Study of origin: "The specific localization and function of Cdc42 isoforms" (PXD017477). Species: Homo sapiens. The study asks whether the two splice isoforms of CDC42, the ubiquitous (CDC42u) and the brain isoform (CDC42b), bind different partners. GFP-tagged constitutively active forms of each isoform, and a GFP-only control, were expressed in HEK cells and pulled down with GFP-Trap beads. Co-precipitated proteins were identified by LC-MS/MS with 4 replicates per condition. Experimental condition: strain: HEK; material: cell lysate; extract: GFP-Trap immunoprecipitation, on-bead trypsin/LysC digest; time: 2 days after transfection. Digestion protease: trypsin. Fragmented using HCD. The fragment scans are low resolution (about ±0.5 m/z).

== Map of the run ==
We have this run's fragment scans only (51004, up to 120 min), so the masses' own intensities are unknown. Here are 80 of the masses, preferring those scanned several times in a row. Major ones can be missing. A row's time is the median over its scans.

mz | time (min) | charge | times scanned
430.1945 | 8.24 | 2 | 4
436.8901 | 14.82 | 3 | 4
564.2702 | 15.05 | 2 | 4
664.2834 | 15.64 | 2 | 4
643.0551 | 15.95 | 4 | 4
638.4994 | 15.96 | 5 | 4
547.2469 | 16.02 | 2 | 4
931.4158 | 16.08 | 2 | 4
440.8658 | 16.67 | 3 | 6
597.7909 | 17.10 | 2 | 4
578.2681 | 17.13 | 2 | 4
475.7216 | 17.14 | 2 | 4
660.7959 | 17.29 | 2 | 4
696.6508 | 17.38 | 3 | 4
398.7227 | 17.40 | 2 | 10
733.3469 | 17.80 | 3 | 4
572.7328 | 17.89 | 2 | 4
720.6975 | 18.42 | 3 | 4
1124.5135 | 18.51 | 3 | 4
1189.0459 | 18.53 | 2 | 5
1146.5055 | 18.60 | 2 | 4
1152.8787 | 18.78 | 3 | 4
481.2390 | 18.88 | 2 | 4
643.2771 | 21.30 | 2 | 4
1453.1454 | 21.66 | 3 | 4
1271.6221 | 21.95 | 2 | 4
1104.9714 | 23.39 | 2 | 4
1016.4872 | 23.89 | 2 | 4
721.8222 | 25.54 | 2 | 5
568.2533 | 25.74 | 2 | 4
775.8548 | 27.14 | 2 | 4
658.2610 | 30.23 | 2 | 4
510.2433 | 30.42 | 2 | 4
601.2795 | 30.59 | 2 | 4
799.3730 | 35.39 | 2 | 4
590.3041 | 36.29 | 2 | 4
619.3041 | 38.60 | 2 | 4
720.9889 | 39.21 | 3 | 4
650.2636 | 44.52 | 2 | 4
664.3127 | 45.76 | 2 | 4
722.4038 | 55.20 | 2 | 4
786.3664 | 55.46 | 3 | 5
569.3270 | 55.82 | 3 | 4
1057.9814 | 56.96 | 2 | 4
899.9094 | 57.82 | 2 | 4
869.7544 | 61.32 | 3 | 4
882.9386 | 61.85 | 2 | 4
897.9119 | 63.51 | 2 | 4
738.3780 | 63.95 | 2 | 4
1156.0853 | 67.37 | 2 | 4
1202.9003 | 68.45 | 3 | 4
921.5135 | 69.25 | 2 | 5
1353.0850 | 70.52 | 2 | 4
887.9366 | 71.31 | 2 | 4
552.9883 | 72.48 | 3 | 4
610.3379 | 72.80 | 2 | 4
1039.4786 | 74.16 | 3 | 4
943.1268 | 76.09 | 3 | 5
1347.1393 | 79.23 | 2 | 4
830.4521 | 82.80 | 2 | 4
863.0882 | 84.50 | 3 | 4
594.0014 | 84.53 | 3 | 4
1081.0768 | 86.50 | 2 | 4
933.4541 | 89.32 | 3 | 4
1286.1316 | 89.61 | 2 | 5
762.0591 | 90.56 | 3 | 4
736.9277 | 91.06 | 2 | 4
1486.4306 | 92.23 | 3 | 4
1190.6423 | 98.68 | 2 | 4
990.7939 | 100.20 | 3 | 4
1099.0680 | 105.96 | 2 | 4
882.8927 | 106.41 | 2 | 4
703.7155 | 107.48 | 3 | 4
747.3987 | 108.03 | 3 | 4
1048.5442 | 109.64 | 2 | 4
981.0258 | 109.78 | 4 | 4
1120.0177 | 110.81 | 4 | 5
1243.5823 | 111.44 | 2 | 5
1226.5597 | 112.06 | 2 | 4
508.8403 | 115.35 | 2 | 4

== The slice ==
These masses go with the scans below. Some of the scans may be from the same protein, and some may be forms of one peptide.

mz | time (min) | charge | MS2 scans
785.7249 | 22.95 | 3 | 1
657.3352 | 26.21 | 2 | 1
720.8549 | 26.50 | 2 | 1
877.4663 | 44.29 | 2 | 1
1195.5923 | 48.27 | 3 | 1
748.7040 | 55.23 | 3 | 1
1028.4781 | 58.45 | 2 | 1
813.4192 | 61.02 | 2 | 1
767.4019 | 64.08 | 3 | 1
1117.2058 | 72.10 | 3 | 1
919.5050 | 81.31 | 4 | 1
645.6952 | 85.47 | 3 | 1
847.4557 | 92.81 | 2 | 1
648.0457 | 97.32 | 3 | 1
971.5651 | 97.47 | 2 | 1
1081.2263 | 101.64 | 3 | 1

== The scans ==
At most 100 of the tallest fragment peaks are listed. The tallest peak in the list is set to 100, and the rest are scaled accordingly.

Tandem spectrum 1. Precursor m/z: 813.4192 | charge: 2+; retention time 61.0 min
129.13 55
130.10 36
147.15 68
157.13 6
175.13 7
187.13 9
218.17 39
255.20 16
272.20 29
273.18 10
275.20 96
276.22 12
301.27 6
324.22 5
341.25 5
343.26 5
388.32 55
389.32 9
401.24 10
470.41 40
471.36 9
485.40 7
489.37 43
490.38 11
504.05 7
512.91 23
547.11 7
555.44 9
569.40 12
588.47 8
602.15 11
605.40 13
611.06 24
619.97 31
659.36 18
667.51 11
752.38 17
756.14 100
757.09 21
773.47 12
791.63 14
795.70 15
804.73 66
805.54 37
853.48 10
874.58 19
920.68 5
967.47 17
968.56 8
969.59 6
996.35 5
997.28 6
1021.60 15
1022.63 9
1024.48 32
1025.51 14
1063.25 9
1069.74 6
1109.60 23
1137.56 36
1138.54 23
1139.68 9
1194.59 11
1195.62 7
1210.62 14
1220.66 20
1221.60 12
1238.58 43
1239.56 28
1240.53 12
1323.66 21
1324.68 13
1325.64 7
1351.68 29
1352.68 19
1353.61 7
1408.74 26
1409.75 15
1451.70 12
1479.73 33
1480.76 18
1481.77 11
Interpreted peaks:
- 756.14: y14++
- 275.20: y3+
- 147.15: y1+
- 804.73: p-H2O++
- 129.13: y1-H2O+
- 388.32: y4+
- 489.37: y5+
- 1238.58: b11+
- 218.17: y2+
- 1137.56: b10+
- 1479.73: b14+
- 1024.48: b9+
- 619.97: b11++
- 1351.68: b12+
- 272.20: b2+
- 1239.56: b11+ 13C
- 1408.74: b13+
- 1138.54: b10+ 13C
- 512.91: b9++
- 1109.60: a10+
- 1323.66: a12+
- 1220.66: b11-H2O+
- 1352.68: b12+ 13C
- 874.58: y9+
- 659.36: y7+
- 1480.76: b14+ 13C
- 967.47: b8+
- 752.38: b6+
- 255.20: b2-NH3+
- 1021.60: y10+
- 1409.75: b13+ 13C
- 1025.51: b9+ 13C
- 1210.62: a11+
- 605.40: b5+
- 773.47: y8+
- 569.40: b10++
- 490.38: y5+ 13C
- 853.48: b7+
- 401.24: b3+
- 1022.63: y10+ 13C
- 389.32: y4+ 13C
- 968.56: b8+ 13C
Assignment: DREGFFTNGLTLGAK, 0.99
Source protein: Isoform IIb of Profilin-2 (PFN2, P35080-2) (or a close relative)

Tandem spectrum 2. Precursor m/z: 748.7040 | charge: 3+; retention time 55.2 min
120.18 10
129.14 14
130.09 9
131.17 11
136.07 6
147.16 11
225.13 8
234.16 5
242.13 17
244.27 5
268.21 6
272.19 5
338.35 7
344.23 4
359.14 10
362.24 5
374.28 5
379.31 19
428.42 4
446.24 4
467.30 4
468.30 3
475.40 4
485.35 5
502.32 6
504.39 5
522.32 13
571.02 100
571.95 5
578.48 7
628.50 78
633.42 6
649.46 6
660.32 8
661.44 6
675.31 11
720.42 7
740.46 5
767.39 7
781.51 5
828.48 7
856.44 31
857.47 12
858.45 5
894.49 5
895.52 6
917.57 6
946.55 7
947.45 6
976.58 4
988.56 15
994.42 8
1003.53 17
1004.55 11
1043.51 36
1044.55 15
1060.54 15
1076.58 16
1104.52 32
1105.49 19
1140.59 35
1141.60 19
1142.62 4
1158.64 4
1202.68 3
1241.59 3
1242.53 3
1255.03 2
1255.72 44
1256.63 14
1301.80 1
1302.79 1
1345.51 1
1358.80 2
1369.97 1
Interpreted peaks:
- 571.02: y11++
- 1043.51: y10+
- 1140.59: y11+
- 1104.52: b10+
- 856.44: b8+
- 1141.60: y11+ 13C
- 379.31: b7++
- 1105.49: b10+ 13C
- 1003.53: b9+
- 1076.58: a10+
- 1044.55: y10+ 13C
- 129.14: y1-H2O+
- 522.32: y10++
- 857.47: b8+ 13C
- 147.16: y1+
- 1004.55: b9+ 13C
- 120.18: immonium F
- 660.32: b6+
- 946.55: y9+
- 502.32: b9++
- 374.28: y3+
- 1241.59: y12+
Assignment: AAREECPVFTPPGGETLDQVK, 0.90
Source protein: Fructose-2,6-bisphosphatase TIGAR (TIGAR, Q9NQ88)

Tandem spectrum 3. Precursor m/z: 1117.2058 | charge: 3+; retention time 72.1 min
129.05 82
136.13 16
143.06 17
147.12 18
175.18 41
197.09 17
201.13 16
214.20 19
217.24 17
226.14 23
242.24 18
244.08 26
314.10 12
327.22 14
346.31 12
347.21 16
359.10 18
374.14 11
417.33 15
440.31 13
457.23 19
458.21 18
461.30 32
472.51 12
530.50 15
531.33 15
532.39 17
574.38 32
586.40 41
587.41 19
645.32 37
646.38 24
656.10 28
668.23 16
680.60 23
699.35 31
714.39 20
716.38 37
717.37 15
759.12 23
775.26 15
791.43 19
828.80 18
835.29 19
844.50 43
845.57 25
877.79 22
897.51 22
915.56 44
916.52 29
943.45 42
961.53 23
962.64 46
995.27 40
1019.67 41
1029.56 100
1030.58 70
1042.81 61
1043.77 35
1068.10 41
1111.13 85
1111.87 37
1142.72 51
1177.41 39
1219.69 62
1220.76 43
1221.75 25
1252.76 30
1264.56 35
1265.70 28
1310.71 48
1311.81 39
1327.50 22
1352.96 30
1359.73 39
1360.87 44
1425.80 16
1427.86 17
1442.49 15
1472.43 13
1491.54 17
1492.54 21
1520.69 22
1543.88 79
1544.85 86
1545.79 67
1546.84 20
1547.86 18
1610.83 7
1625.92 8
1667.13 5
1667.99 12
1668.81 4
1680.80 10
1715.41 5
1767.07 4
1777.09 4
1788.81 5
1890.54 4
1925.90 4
Interpreted peaks:
- 1029.56: y10+
- 1543.88: b29-H2O++
- 1030.58: y10+ 13C
- 1042.81: y20++
- 1142.72: y11+
- 1310.71: y13+
- 915.56: y9+
- 844.50: y8+
- 175.18: y1+
- 1311.81: y13+ 13C
- 716.38: y7+
- 645.32: y6+
- 574.38: y5+
- 461.30: y4+
- 916.52: y9+ 13C
- 656.10: y13++
- 845.57: y8+ 13C
- 214.20: a2+
- 242.24: b2+
- 136.13: immonium Y
- 717.37: y7+ 13C
- 1667.99: y16+
- 374.14: y3+
- 1668.81: y16+ 13C
- 1925.90: b17+
Assignment: KIYCVACQELDSDVDKDNPALNAQAALSQAR, 0.90
Source protein: Protein ZNRD2 (ZNRD2, O60232)

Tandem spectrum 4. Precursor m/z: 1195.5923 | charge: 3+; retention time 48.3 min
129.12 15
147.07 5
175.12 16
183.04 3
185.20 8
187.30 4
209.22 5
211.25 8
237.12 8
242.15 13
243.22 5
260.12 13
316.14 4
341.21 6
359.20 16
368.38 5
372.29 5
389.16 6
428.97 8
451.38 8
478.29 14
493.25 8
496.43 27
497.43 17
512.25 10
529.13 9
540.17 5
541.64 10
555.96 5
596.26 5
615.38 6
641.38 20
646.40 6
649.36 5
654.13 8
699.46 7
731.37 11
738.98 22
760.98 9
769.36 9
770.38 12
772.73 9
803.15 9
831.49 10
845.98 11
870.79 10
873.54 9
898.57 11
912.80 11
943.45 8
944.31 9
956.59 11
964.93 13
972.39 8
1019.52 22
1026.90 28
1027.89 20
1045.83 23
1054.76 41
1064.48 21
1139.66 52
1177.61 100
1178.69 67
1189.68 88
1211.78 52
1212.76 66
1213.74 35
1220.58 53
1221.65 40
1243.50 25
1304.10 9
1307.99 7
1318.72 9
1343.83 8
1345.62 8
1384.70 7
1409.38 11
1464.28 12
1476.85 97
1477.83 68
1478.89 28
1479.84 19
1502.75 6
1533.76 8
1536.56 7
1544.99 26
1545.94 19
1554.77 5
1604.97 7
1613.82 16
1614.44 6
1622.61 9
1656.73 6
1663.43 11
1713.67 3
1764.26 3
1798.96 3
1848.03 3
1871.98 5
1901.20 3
Interpreted peaks:
- 1189.68: p-H2O+++
- 496.43: y4+
- 1243.50: y23++
- 1019.52: y9+
- 641.38: b5+
- 1613.82: b29++ or y29-H2O++
- 359.20: y3+
- 129.12: y1-H2O+
- 478.29: b4+
- 964.93: y18++
- 260.12: y2+
- 242.15: y2-H2O+
- 898.57: b7+
- 1663.43: b30++
- 1622.61: y29++
- 772.73: b13++
- 769.36: b6+
- 943.45: b26+++
- 185.20: a2+
- 493.25: b8++
- 1604.97: b29-H2O++
- 341.21: b3+
- 1656.73: b14+
- 147.07: y1+
- 1871.98: y17+
- 1713.67: b15+
Assignment: VLQHYQESDKGEELGPGNVQ(+0.98)KEVSSSFDHVIK, 0.45; else VLQHYQESDKGEELGPGN(+0.98)VQKEVSSSFDHVIK, 0.40; else VLQHYQESDKGEELGPGNVQKEVSSSFDHVIK picked at isotope +1, 0.05
Source protein: Mitochondrial carrier homolog 2 (MTCH2, Q9Y6C9)

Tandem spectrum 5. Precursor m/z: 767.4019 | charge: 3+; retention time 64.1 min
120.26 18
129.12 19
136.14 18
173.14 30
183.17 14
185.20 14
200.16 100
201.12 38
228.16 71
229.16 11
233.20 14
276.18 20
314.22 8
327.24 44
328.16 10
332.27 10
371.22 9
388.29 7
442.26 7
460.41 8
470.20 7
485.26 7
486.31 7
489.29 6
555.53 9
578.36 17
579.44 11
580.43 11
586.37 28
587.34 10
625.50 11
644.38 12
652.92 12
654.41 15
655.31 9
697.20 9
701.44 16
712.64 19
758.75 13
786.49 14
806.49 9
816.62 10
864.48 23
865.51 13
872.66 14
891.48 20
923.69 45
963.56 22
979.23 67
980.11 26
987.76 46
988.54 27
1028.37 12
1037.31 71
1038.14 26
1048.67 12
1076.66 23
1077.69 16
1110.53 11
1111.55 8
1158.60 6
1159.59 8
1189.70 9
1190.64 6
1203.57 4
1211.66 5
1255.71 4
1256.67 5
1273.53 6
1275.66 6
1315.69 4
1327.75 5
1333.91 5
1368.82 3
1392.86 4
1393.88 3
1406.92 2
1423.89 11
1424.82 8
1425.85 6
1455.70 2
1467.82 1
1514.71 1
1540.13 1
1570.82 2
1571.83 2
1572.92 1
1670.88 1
Interpreted peaks:
- 200.16: a2+
- 1037.31: y20++
- 228.16: b2+
- 987.76: y19++
- 923.69: y18++
- 327.24: b3+
- 586.37: y12-H2O++
- 1076.66: y11+
- 864.48: y9+
- 963.56: y10+
- 712.64: y14++
- 129.12: y1-H2O+
- 120.26: immonium F
- 136.14: immonium Y
- 701.44: y8+
- 865.51: y9+ 13C
- 644.38: y7+
- 1423.89: y14+
- 332.27: y3+
- 1189.70: y12+
- 1424.82: y14+ 13C
- 314.22: y3-H2O+
- 460.41: y5+
- 442.26: y5-H2O+
- 1190.64: y12+ 13C
- 1570.82: y15+
- 1571.83: y15+ 13C
Assignment: NLVQCGDFPHLLVYGPSGAGKK, 0.90
Source protein: Replication factor C subunit 3 (RFC3, P40938)

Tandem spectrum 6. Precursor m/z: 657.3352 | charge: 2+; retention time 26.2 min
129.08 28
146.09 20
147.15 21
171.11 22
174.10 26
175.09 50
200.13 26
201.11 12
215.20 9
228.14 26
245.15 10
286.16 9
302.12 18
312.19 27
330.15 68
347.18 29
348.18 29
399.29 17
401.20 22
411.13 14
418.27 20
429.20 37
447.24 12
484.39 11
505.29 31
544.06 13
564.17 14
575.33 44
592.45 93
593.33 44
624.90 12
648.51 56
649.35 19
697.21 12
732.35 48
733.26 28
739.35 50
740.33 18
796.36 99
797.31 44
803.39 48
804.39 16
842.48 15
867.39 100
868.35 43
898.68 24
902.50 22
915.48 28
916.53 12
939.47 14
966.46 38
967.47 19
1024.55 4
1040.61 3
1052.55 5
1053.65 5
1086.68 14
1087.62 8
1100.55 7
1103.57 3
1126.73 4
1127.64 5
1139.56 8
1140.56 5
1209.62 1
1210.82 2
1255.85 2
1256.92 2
Interpreted peaks:
- 648.51: p-H2O++
- 739.35: b6+
- 175.09: y1+
- 575.33: y5+
- 915.48: y8+
- 740.33: b6+ 13C
- 399.29: b3+
- 842.48: b7+
- 939.47: b8+
- 916.53: y8+ 13C
- 245.15: y2-NH3+
- 215.20: a2+
- 1139.56: b10+
- 1052.55: b9+
- 1140.56: b10+ 13C
- 1024.55: a9+
Assignment: EIRPQDCPISR, 0.90
Source protein: tRNA (cytidine(32)/guanosine(34)-2'-O)-methyltransferase (FTSJ1, Q9UET6)

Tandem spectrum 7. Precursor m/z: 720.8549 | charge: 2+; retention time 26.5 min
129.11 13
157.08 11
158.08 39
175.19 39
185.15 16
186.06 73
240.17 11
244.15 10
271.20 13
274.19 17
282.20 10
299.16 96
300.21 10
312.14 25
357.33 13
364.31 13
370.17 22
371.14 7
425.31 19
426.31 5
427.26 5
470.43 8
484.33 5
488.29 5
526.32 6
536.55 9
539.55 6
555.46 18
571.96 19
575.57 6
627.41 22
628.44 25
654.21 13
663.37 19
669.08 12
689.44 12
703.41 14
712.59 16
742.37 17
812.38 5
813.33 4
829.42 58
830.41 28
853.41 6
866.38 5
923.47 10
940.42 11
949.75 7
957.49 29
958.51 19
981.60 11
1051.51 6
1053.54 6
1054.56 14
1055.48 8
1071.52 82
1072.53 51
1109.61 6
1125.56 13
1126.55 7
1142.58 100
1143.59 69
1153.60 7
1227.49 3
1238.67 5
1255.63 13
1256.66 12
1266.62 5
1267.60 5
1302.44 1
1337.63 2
Interpreted peaks:
- 1142.58: y10+
- 299.16: b3+
- 1071.52: y9+
- 186.06: b2+
- 1143.59: y10+ 13C
- 829.42: y7+
- 1072.53: y9+ 13C
- 175.19: y1+
- 158.08: a2+
- 957.49: y8+
- 830.41: y7+ 13C
- 628.44: y11++
- 312.14: y2+
- 370.17: b4+
- 627.41: y5+
- 571.96: y10++
- 425.31: y3+
- 958.51: y8+ 13C
- 742.37: y6+
- 1054.56: y9-NH3+
- 271.20: a3+
- 1255.63: y11+
- 1125.56: y10-NH3+
- 1256.66: y11+ 13C
- 940.42: y8-NH3+
- 157.08: y1-H2O+
- 282.20: b3-NH3+
- 536.55: y9++
- 470.43: y8-H2O++
- 1055.48: y9-NH3+ 13C
- 371.14: b4+ 13C
- 1126.55: y10-NH3+ 13C
- 1053.54: y9-H2O+
- 484.33: b5+
- 426.31: y3+ 13C
- 1266.62: b12+
- 812.38: y7-NH3+
- 1267.60: b12+ 13C
Assignment: NALANQSDCVLHR, 0.90
Source protein: Anaphase-promoting complex subunit 7 (ANAPC7, Q9UJX3)

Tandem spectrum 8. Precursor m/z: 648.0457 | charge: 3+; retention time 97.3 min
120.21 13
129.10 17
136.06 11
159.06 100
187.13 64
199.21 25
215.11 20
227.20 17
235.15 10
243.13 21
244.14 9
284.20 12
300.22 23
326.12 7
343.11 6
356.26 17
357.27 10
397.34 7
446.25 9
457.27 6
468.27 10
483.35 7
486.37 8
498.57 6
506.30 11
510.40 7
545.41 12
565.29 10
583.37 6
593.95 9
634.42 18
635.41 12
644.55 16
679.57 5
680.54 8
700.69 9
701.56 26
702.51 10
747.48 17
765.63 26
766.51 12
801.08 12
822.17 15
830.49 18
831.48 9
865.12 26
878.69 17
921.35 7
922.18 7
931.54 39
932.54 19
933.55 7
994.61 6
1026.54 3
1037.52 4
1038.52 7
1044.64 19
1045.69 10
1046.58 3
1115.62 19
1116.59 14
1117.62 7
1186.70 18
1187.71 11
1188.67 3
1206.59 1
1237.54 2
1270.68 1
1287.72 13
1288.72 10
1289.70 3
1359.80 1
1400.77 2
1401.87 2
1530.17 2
Interpreted peaks:
- 159.06: a2+
- 187.13: b2+
- 931.54: y9+
- 765.63: y15++
- 300.22: b3+
- 1044.64: y10+
- 932.54: y9+ 13C
- 1115.62: y11+
- 830.49: y8+
- 1186.70: y12+
- 129.10: y1-H2O+
- 878.69: y17++
- 644.55: y13++ or y6+
- 822.17: y16++
- 1116.59: y11+ 13C
- 1287.72: y13+
- 545.41: y5+
- 506.30: b10++
- 1187.71: y12+ 13C
- 1045.69: y10+ 13C
- 1288.72: y13+ 13C
- 446.25: y4+
- 831.48: y8+ 13C
- 593.95: y12++
- 457.27: y9-H2O++
- 1026.54: y10-H2O+
- 1400.77: y14+
- 1401.87: y14+ 13C
Assignment: SVLLELTAALTEGVVNGKK, 0.99
Source protein: GTPase Era, mitochondrial (ERAL1, O75616)

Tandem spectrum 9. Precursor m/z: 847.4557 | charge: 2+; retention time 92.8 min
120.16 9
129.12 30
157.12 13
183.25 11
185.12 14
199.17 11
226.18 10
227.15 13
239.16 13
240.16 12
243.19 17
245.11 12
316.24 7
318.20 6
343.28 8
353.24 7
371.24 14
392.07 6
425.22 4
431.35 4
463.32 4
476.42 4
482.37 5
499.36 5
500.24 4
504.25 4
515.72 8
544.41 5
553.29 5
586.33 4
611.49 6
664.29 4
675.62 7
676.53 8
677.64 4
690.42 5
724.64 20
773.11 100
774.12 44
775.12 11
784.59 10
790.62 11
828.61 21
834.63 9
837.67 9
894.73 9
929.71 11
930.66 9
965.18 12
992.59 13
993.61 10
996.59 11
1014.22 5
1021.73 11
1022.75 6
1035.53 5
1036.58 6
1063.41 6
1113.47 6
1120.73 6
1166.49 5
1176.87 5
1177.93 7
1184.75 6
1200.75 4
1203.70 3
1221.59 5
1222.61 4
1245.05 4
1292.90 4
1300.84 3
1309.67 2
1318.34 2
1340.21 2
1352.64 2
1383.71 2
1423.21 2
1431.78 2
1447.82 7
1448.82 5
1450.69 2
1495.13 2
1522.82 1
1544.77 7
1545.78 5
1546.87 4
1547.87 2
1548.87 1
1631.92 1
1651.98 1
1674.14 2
Interpreted peaks: no ion series assigned
Assignment: unassigned

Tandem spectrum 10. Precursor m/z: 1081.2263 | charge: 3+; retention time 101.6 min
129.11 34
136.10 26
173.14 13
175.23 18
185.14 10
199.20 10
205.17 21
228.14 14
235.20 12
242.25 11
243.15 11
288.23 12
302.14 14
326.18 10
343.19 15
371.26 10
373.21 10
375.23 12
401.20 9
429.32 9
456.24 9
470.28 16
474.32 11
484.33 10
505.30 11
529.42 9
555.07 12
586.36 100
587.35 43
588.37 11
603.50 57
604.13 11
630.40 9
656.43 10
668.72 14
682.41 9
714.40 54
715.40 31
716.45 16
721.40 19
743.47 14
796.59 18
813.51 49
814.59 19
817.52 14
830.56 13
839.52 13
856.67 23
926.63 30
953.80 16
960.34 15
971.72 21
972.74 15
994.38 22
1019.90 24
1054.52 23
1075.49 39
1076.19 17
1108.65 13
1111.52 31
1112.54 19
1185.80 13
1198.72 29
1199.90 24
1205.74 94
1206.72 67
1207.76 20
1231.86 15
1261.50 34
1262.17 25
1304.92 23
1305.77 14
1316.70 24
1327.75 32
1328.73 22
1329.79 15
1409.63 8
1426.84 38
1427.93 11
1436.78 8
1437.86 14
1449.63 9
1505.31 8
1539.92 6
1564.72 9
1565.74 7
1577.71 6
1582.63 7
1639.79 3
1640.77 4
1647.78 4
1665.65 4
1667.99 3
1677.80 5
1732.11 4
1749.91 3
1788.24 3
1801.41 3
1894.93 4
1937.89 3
Interpreted peaks:
- 1205.74: y10+
- 1206.72: y10+ 13C
- 603.50: y10++
- 1261.50: y21++
- 856.67: y7+
- 971.72: y8+
- 721.40: b7+
- 175.23: y1+
- 953.80: b17++
- 972.74: y8+ 13C
- 960.34: y16++
- 743.47: y6+
- 302.14: b3-H2O+
- 830.56: b15-H2O++ or y14-H2O++
- 1108.65: y9+
- 288.23: y2+
- 555.07: y9++
- 505.30: b5+
- 373.21: b4-H2O+
- 630.40: y5+
- 401.20: y3+
- 1564.72: b14+ or y13+
- 529.42: y4+
- 1449.63: y12+
- 1436.78: b13+
Assignment: MSTANTDPFKDDLKIDLMPHDLITQLLR, 0.99
Source protein: Gamma-tubulin complex component 2 (TUBGCP2, Q9BSJ2)

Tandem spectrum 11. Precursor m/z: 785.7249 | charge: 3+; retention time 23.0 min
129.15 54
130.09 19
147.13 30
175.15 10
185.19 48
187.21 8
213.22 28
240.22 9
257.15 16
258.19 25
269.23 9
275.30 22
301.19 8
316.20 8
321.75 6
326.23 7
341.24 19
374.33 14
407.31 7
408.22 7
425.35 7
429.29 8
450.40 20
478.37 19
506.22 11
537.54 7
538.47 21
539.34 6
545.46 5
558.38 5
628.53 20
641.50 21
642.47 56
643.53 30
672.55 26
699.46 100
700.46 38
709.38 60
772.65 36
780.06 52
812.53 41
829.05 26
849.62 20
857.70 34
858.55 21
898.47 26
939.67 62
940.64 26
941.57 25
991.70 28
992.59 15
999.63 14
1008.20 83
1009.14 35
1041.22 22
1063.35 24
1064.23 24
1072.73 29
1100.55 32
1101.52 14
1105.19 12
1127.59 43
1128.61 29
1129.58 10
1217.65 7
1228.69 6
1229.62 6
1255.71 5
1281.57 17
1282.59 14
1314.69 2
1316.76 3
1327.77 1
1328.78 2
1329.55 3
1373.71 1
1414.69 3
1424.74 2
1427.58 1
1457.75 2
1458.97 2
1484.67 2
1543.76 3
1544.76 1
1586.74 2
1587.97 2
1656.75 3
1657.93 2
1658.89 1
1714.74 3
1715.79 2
Interpreted peaks:
- 699.46: y7+
- 1008.20: y18++
- 939.67: y17++
- 642.47: y6+
- 129.15: y1-H2O+
- 780.06: p-H2O+++
- 185.19: a2+
- 1127.59: y11+
- 812.53: y8+
- 700.46: y7+ 13C
- 772.65: b13++
- 857.70: b15++
- 1100.55: b9+
- 147.13: y1+
- 991.70: b18++
- 213.22: b2+
- 829.05: b14++
- 672.55: y18+++
- 898.47: b7+
- 258.19: y2-NH3+
- 941.57: y9+
- 1041.22: b19++
- 275.30: y2+
- 641.50: b5+
- 628.53: y12++
- 478.37: b4+
- 341.24: b3+
- 257.15: y2-H2O+
- 1101.52: b9+ 13C
- 374.33: y3+
- 1105.19: b20++
- 429.29: b11+++
- 1228.69: b10+
- 545.46: y5+
- 1255.71: y12+
- 1543.76: b13+
- 1714.74: y16+
- 1656.75: b14+
- 1414.69: b12+
- 1457.75: y14+
- 1657.93: b14+ 13C
- 1715.79: y16+ 13C
- 1586.74: y15+
- 1544.76: b13+ 13C
Assignment: VLQHYQESDKGEELGPGNVQK, 0.99
Source protein: Mitochondrial carrier homolog 2 (MTCH2, Q9Y6C9)

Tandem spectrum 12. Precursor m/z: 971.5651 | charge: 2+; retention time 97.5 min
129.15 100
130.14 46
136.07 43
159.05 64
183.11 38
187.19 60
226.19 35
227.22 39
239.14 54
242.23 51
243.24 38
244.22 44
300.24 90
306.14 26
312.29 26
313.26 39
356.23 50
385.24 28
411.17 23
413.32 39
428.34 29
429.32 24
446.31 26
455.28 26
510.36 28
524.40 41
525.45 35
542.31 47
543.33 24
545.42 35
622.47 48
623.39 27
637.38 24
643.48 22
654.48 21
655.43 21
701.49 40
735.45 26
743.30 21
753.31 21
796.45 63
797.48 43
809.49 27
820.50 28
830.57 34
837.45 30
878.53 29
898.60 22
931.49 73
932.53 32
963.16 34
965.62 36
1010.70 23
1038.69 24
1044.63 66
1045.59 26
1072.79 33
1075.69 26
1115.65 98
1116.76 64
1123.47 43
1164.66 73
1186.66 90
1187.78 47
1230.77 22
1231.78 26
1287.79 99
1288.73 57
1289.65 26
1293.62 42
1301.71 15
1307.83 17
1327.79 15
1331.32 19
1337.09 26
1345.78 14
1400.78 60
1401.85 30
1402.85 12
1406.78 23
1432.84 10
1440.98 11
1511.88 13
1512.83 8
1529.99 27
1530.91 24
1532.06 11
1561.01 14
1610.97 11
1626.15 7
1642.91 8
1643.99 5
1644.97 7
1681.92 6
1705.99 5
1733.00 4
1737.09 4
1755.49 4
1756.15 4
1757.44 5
The same neutral mass as scan 8, at another charge and at about the same time. The peaks in common include scan 8's y8+, y9+, y10+, y11+, y12+, y13+, y14+ and y17++.
Interpreted peaks:
- 129.15: y1-H2O+
- 1287.79: y13+
- 1115.65: y11+
- 1186.66: y12+
- 300.24: b3+
- 931.49: y9+
- 1044.63: y10+
- 1116.76: y11+ 13C
- 159.05: a2+
- 1400.78: y14+
- 187.19: b2+
- 1288.73: y13+ 13C
- 1187.78: y12+ 13C
- 542.31: b5+
- 524.40: b5-H2O+
- 701.49: y7+
- 413.32: b4+
- 545.42: y5+
- 830.57: y8+
- 932.53: y9+ 13C
- 1401.85: y14+ 13C
- 878.53: y17++
- 428.34: y4-H2O+
- 385.24: a4+
- 1529.99: y15+
- 809.49: b8-H2O+
- 1045.59: y10+ 13C
- 446.31: y4+
- 637.38: b6-H2O+
- 1530.91: y15+ 13C
- 898.60: b9+
- 655.43: b6+
- 1511.88: y15-H2O+
- 1610.97: b16+
- 1642.91: y16+
- 1643.99: y16+ 13C
- 1756.15: y17+
Assignment: SVLLELTAALTEGVVNGKK, 0.99
Source protein: GTPase Era, mitochondrial (ERAL1, O75616)

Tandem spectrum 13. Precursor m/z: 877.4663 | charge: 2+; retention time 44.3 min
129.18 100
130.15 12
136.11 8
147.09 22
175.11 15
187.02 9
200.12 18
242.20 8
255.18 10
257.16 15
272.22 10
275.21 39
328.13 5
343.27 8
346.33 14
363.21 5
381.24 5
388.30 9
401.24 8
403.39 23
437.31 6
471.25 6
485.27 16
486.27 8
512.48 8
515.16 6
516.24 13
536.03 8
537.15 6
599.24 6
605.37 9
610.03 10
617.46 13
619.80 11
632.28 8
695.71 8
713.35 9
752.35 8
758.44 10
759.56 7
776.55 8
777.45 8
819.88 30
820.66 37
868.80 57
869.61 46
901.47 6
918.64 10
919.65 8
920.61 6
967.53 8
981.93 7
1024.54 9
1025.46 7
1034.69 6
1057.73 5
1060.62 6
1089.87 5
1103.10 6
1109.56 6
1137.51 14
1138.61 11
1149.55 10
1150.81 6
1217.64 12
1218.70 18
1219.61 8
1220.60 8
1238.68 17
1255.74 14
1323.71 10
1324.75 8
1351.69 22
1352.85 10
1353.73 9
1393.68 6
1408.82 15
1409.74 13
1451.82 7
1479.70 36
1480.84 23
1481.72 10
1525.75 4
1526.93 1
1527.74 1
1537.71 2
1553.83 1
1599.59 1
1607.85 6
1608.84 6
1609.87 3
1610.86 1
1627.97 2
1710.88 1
Against scan 1, the neutral mass is about 128.09 Da heavier. Recurring here: that scan's b9+, b10+, b11+, b11++, b12+, b13+, b14+ and y1+. Moved by the same mass: scan 1's y2+ to 346.33 (y3+ here), y3+ to 403.39 (y4+ here), y4+ to 516.24 (y5+ here), y5+ to 617.46 (y6+ here), y8+ to 901.47 (y9+ here).
Interpreted peaks:
- 129.18: y1-H2O+
- 868.80: p-H2O++
- 275.21: y2+
- 1479.70: b14+
- 819.88: y15++
- 403.39: y4+
- 1480.84: b14+ 13C
- 147.09: y1+
- 1351.69: b12+
- 1238.68: b11+
- 1408.82: b13+
- 257.16: y2-H2O+
- 1137.51: b10+
- 346.33: y3+
- 617.46: y6+
- 1409.74: b13+ 13C
- 516.24: y5+
- 619.80: b11++
- 1138.61: b10+ 13C
- 272.22: b2+
- 1323.71: a12+
- 1149.55: y11+
- 255.18: b2-NH3+
- 1352.85: b12+ 13C
- 713.35: y7-NH3+
- 1024.54: b9+
- 605.37: b5+
- 752.35: b6+
- 1220.60: b11-H2O+
- 401.24: b3+
- 967.53: b8+
- 1451.82: a14+
- 1025.46: b9+ 13C
- 1607.85: b15+
- 1109.56: a10+
- 901.47: y9+
- 1608.84: b15+ 13C
- 328.13: y3-H2O+
Assignment: DREGFFTNGLTLGAKK, 0.99
Source protein: Isoform IIb of Profilin-2 (PFN2, P35080-2) (or a close relative)

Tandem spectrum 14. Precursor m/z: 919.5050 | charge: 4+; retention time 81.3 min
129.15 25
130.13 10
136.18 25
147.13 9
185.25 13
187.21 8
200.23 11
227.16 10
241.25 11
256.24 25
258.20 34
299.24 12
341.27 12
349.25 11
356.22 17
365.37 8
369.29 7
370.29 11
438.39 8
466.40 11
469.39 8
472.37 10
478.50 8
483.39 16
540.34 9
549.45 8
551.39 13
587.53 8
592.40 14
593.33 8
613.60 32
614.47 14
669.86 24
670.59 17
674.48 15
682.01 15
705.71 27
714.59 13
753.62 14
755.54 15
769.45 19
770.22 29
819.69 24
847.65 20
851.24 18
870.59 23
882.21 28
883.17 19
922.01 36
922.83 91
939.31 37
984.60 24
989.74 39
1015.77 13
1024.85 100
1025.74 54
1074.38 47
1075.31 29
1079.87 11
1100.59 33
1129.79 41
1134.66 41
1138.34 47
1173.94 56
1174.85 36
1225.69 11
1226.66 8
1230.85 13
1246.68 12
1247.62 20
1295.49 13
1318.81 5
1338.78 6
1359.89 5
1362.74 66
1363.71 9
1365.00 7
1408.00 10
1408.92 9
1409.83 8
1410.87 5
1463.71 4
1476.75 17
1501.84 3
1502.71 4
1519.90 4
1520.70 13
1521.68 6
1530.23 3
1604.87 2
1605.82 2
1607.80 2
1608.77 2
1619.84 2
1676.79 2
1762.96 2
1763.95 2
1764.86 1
Interpreted peaks: no ion series assigned
Assignment: unidentified

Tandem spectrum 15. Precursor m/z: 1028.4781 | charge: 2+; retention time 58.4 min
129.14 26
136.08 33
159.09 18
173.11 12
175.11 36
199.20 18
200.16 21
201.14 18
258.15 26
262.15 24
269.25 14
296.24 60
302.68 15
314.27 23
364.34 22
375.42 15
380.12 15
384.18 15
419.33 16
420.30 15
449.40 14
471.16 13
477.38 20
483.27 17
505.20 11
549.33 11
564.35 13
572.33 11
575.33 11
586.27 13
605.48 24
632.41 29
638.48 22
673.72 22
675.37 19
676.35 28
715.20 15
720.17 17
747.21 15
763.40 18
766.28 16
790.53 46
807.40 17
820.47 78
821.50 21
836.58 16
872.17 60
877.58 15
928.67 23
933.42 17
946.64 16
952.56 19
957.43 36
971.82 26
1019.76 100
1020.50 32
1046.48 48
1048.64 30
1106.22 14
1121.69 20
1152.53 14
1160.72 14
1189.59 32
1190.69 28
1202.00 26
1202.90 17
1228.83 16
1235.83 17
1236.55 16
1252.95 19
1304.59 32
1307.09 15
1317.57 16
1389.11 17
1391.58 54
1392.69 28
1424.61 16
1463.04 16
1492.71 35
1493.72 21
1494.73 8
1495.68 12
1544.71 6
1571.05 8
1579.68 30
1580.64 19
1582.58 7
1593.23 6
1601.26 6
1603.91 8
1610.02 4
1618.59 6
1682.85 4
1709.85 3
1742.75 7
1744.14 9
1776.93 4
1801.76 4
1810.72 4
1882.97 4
Interpreted peaks:
- 1019.76: p-H2O++
- 820.47: y8+
- 872.17: y16++
- 296.24: b3-H2O+
- 1391.58: y13+
- 790.53: y15++
- 175.11: y1+
- 957.43: y9+
- 1492.71: y14+
- 136.08: immonium Y
- 1304.59: y12+
- 1189.59: y11+
- 1579.68: y15+
- 632.41: y6+
- 1392.69: y13+ 13C
- 1190.69: y11+ 13C
- 262.15: y2+
- 928.67: y17++
- 314.27: b3+
- 821.50: y8+ 13C
- 1493.72: y14+ 13C
- 477.38: b4+
- 1580.64: y15+ 13C
- 763.40: y7+
- 201.14: b2+
- 1236.55: b11+
- 1424.61: b13+
- 564.35: b5+
- 173.11: a2+
- 1495.68: b14+
- 1742.75: y16+
- 1582.58: b15+
- 1776.93: b17-H2O+
Assignment: LSIYSTSDCEHGMASVISR, 0.90
Source protein: Gamma-tubulin complex component 2 (TUBGCP2, Q9BSJ2)

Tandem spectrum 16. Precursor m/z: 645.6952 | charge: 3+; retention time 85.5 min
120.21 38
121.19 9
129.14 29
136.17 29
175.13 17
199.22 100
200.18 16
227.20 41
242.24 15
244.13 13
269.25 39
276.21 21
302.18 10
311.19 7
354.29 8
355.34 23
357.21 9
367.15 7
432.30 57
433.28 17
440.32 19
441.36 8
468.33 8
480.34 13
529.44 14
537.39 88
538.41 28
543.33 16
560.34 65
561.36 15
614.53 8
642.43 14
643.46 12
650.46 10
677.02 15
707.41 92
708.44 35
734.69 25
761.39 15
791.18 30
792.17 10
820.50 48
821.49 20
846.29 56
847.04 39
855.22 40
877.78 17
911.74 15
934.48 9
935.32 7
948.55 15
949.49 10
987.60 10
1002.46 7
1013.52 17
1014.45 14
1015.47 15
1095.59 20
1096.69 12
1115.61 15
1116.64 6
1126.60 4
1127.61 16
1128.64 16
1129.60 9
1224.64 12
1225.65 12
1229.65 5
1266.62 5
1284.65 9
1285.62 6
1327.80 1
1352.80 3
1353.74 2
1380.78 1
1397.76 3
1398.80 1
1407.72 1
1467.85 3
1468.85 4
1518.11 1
Interpreted peaks:
- 199.22: a2+
- 707.41: y6+
- 560.34: y5+
- 432.30: y4+
- 820.50: y7+
- 227.20: b2+
- 855.22: y14++
- 120.21: immonium F
- 708.44: y6+ 13C
- 791.18: y13++
- 734.69: y12++
- 355.34: b3+
- 276.21: y2+
- 821.49: y7+ 13C
- 1095.59: y9+
- 440.32: a4+
- 433.28: y4+ 13C
- 175.13: y1+
- 543.33: y5-NH3+
- 911.74: y15++
- 561.36: y5+ 13C
- 1115.61: b9+
- 677.02: y11++
- 948.55: y8+
- 1224.64: y10+
- 1096.69: y9+ 13C
- 987.60: b8+
- 949.49: y8+ 13C
- 357.21: y3-H2O+
- 354.29: y6++
- 468.33: b4+
- 1116.64: b9+ 13C
- 1467.85: y12+
- 1352.80: y11+
- 1353.74: y11+ 13C
Assignment: LLQLDKEFQLFQGVTR, 0.99
Source protein: tRNA (cytidine(32)/guanosine(34)-2'-O)-methyltransferase (FTSJ1, Q9UET6)

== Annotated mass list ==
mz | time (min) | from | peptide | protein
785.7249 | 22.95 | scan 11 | VLQHYQESDKGEELGPGNVQK | MTCH2
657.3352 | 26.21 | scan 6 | EIRPQDCPISR | FTSJ1
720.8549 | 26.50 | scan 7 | NALANQSDCVLHR | ANAPC7
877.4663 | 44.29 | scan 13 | DREGFFTNGLTLGAKK | PFN2 (or a close relative)
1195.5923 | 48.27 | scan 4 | VLQHYQESDKGEELGPGNVQ(+0.98)KEVSSSFDHVIK (modification uncertain) | MTCH2
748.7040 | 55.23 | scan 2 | AAREECPVFTPPGGETLDQVK | TIGAR
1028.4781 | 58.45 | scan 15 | LSIYSTSDCEHGMASVISR | TUBGCP2
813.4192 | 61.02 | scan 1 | DREGFFTNGLTLGAK | PFN2 (or a close relative)
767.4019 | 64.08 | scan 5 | NLVQCGDFPHLLVYGPSGAGKK | RFC3
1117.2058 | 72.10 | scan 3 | KIYCVACQELDSDVDKDNPALNAQAALSQAR | ZNRD2
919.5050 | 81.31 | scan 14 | unknown | -
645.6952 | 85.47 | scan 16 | LLQLDKEFQLFQGVTR | FTSJ1
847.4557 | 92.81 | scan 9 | unknown | -
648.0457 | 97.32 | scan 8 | SVLLELTAALTEGVVNGKK | ERAL1
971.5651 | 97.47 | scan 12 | SVLLELTAALTEGVVNGKK | ERAL1
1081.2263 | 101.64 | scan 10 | MSTANTDPFKDDLKIDLMPHDLITQLLR | TUBGCP2

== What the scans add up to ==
- Scans 1 and 13: 2 peptides of Isoform IIb of Profilin-2 (PFN2, P35080-2). These scans cover residues 55-70 of its 140 residues. Each could also come from a close relative.
- Scans 4 and 11: 2 peptides of Mitochondrial carrier homolog 2 (MTCH2, Q9Y6C9). These scans cover residues 91-122 of its 303 residues.
- Scans 6 and 16: 2 peptides of tRNA (cytidine(32)/guanosine(34)-2'-O)-methyltransferase (FTSJ1, Q9UET6). These scans cover residues 29-44 and 289-299 of its 329 residues.
- Scans 10 and 15: 2 peptides of Gamma-tubulin complex component 2 (TUBGCP2, Q9BSJ2). These scans cover residues 561-588 and 840-858 of its 902 residues.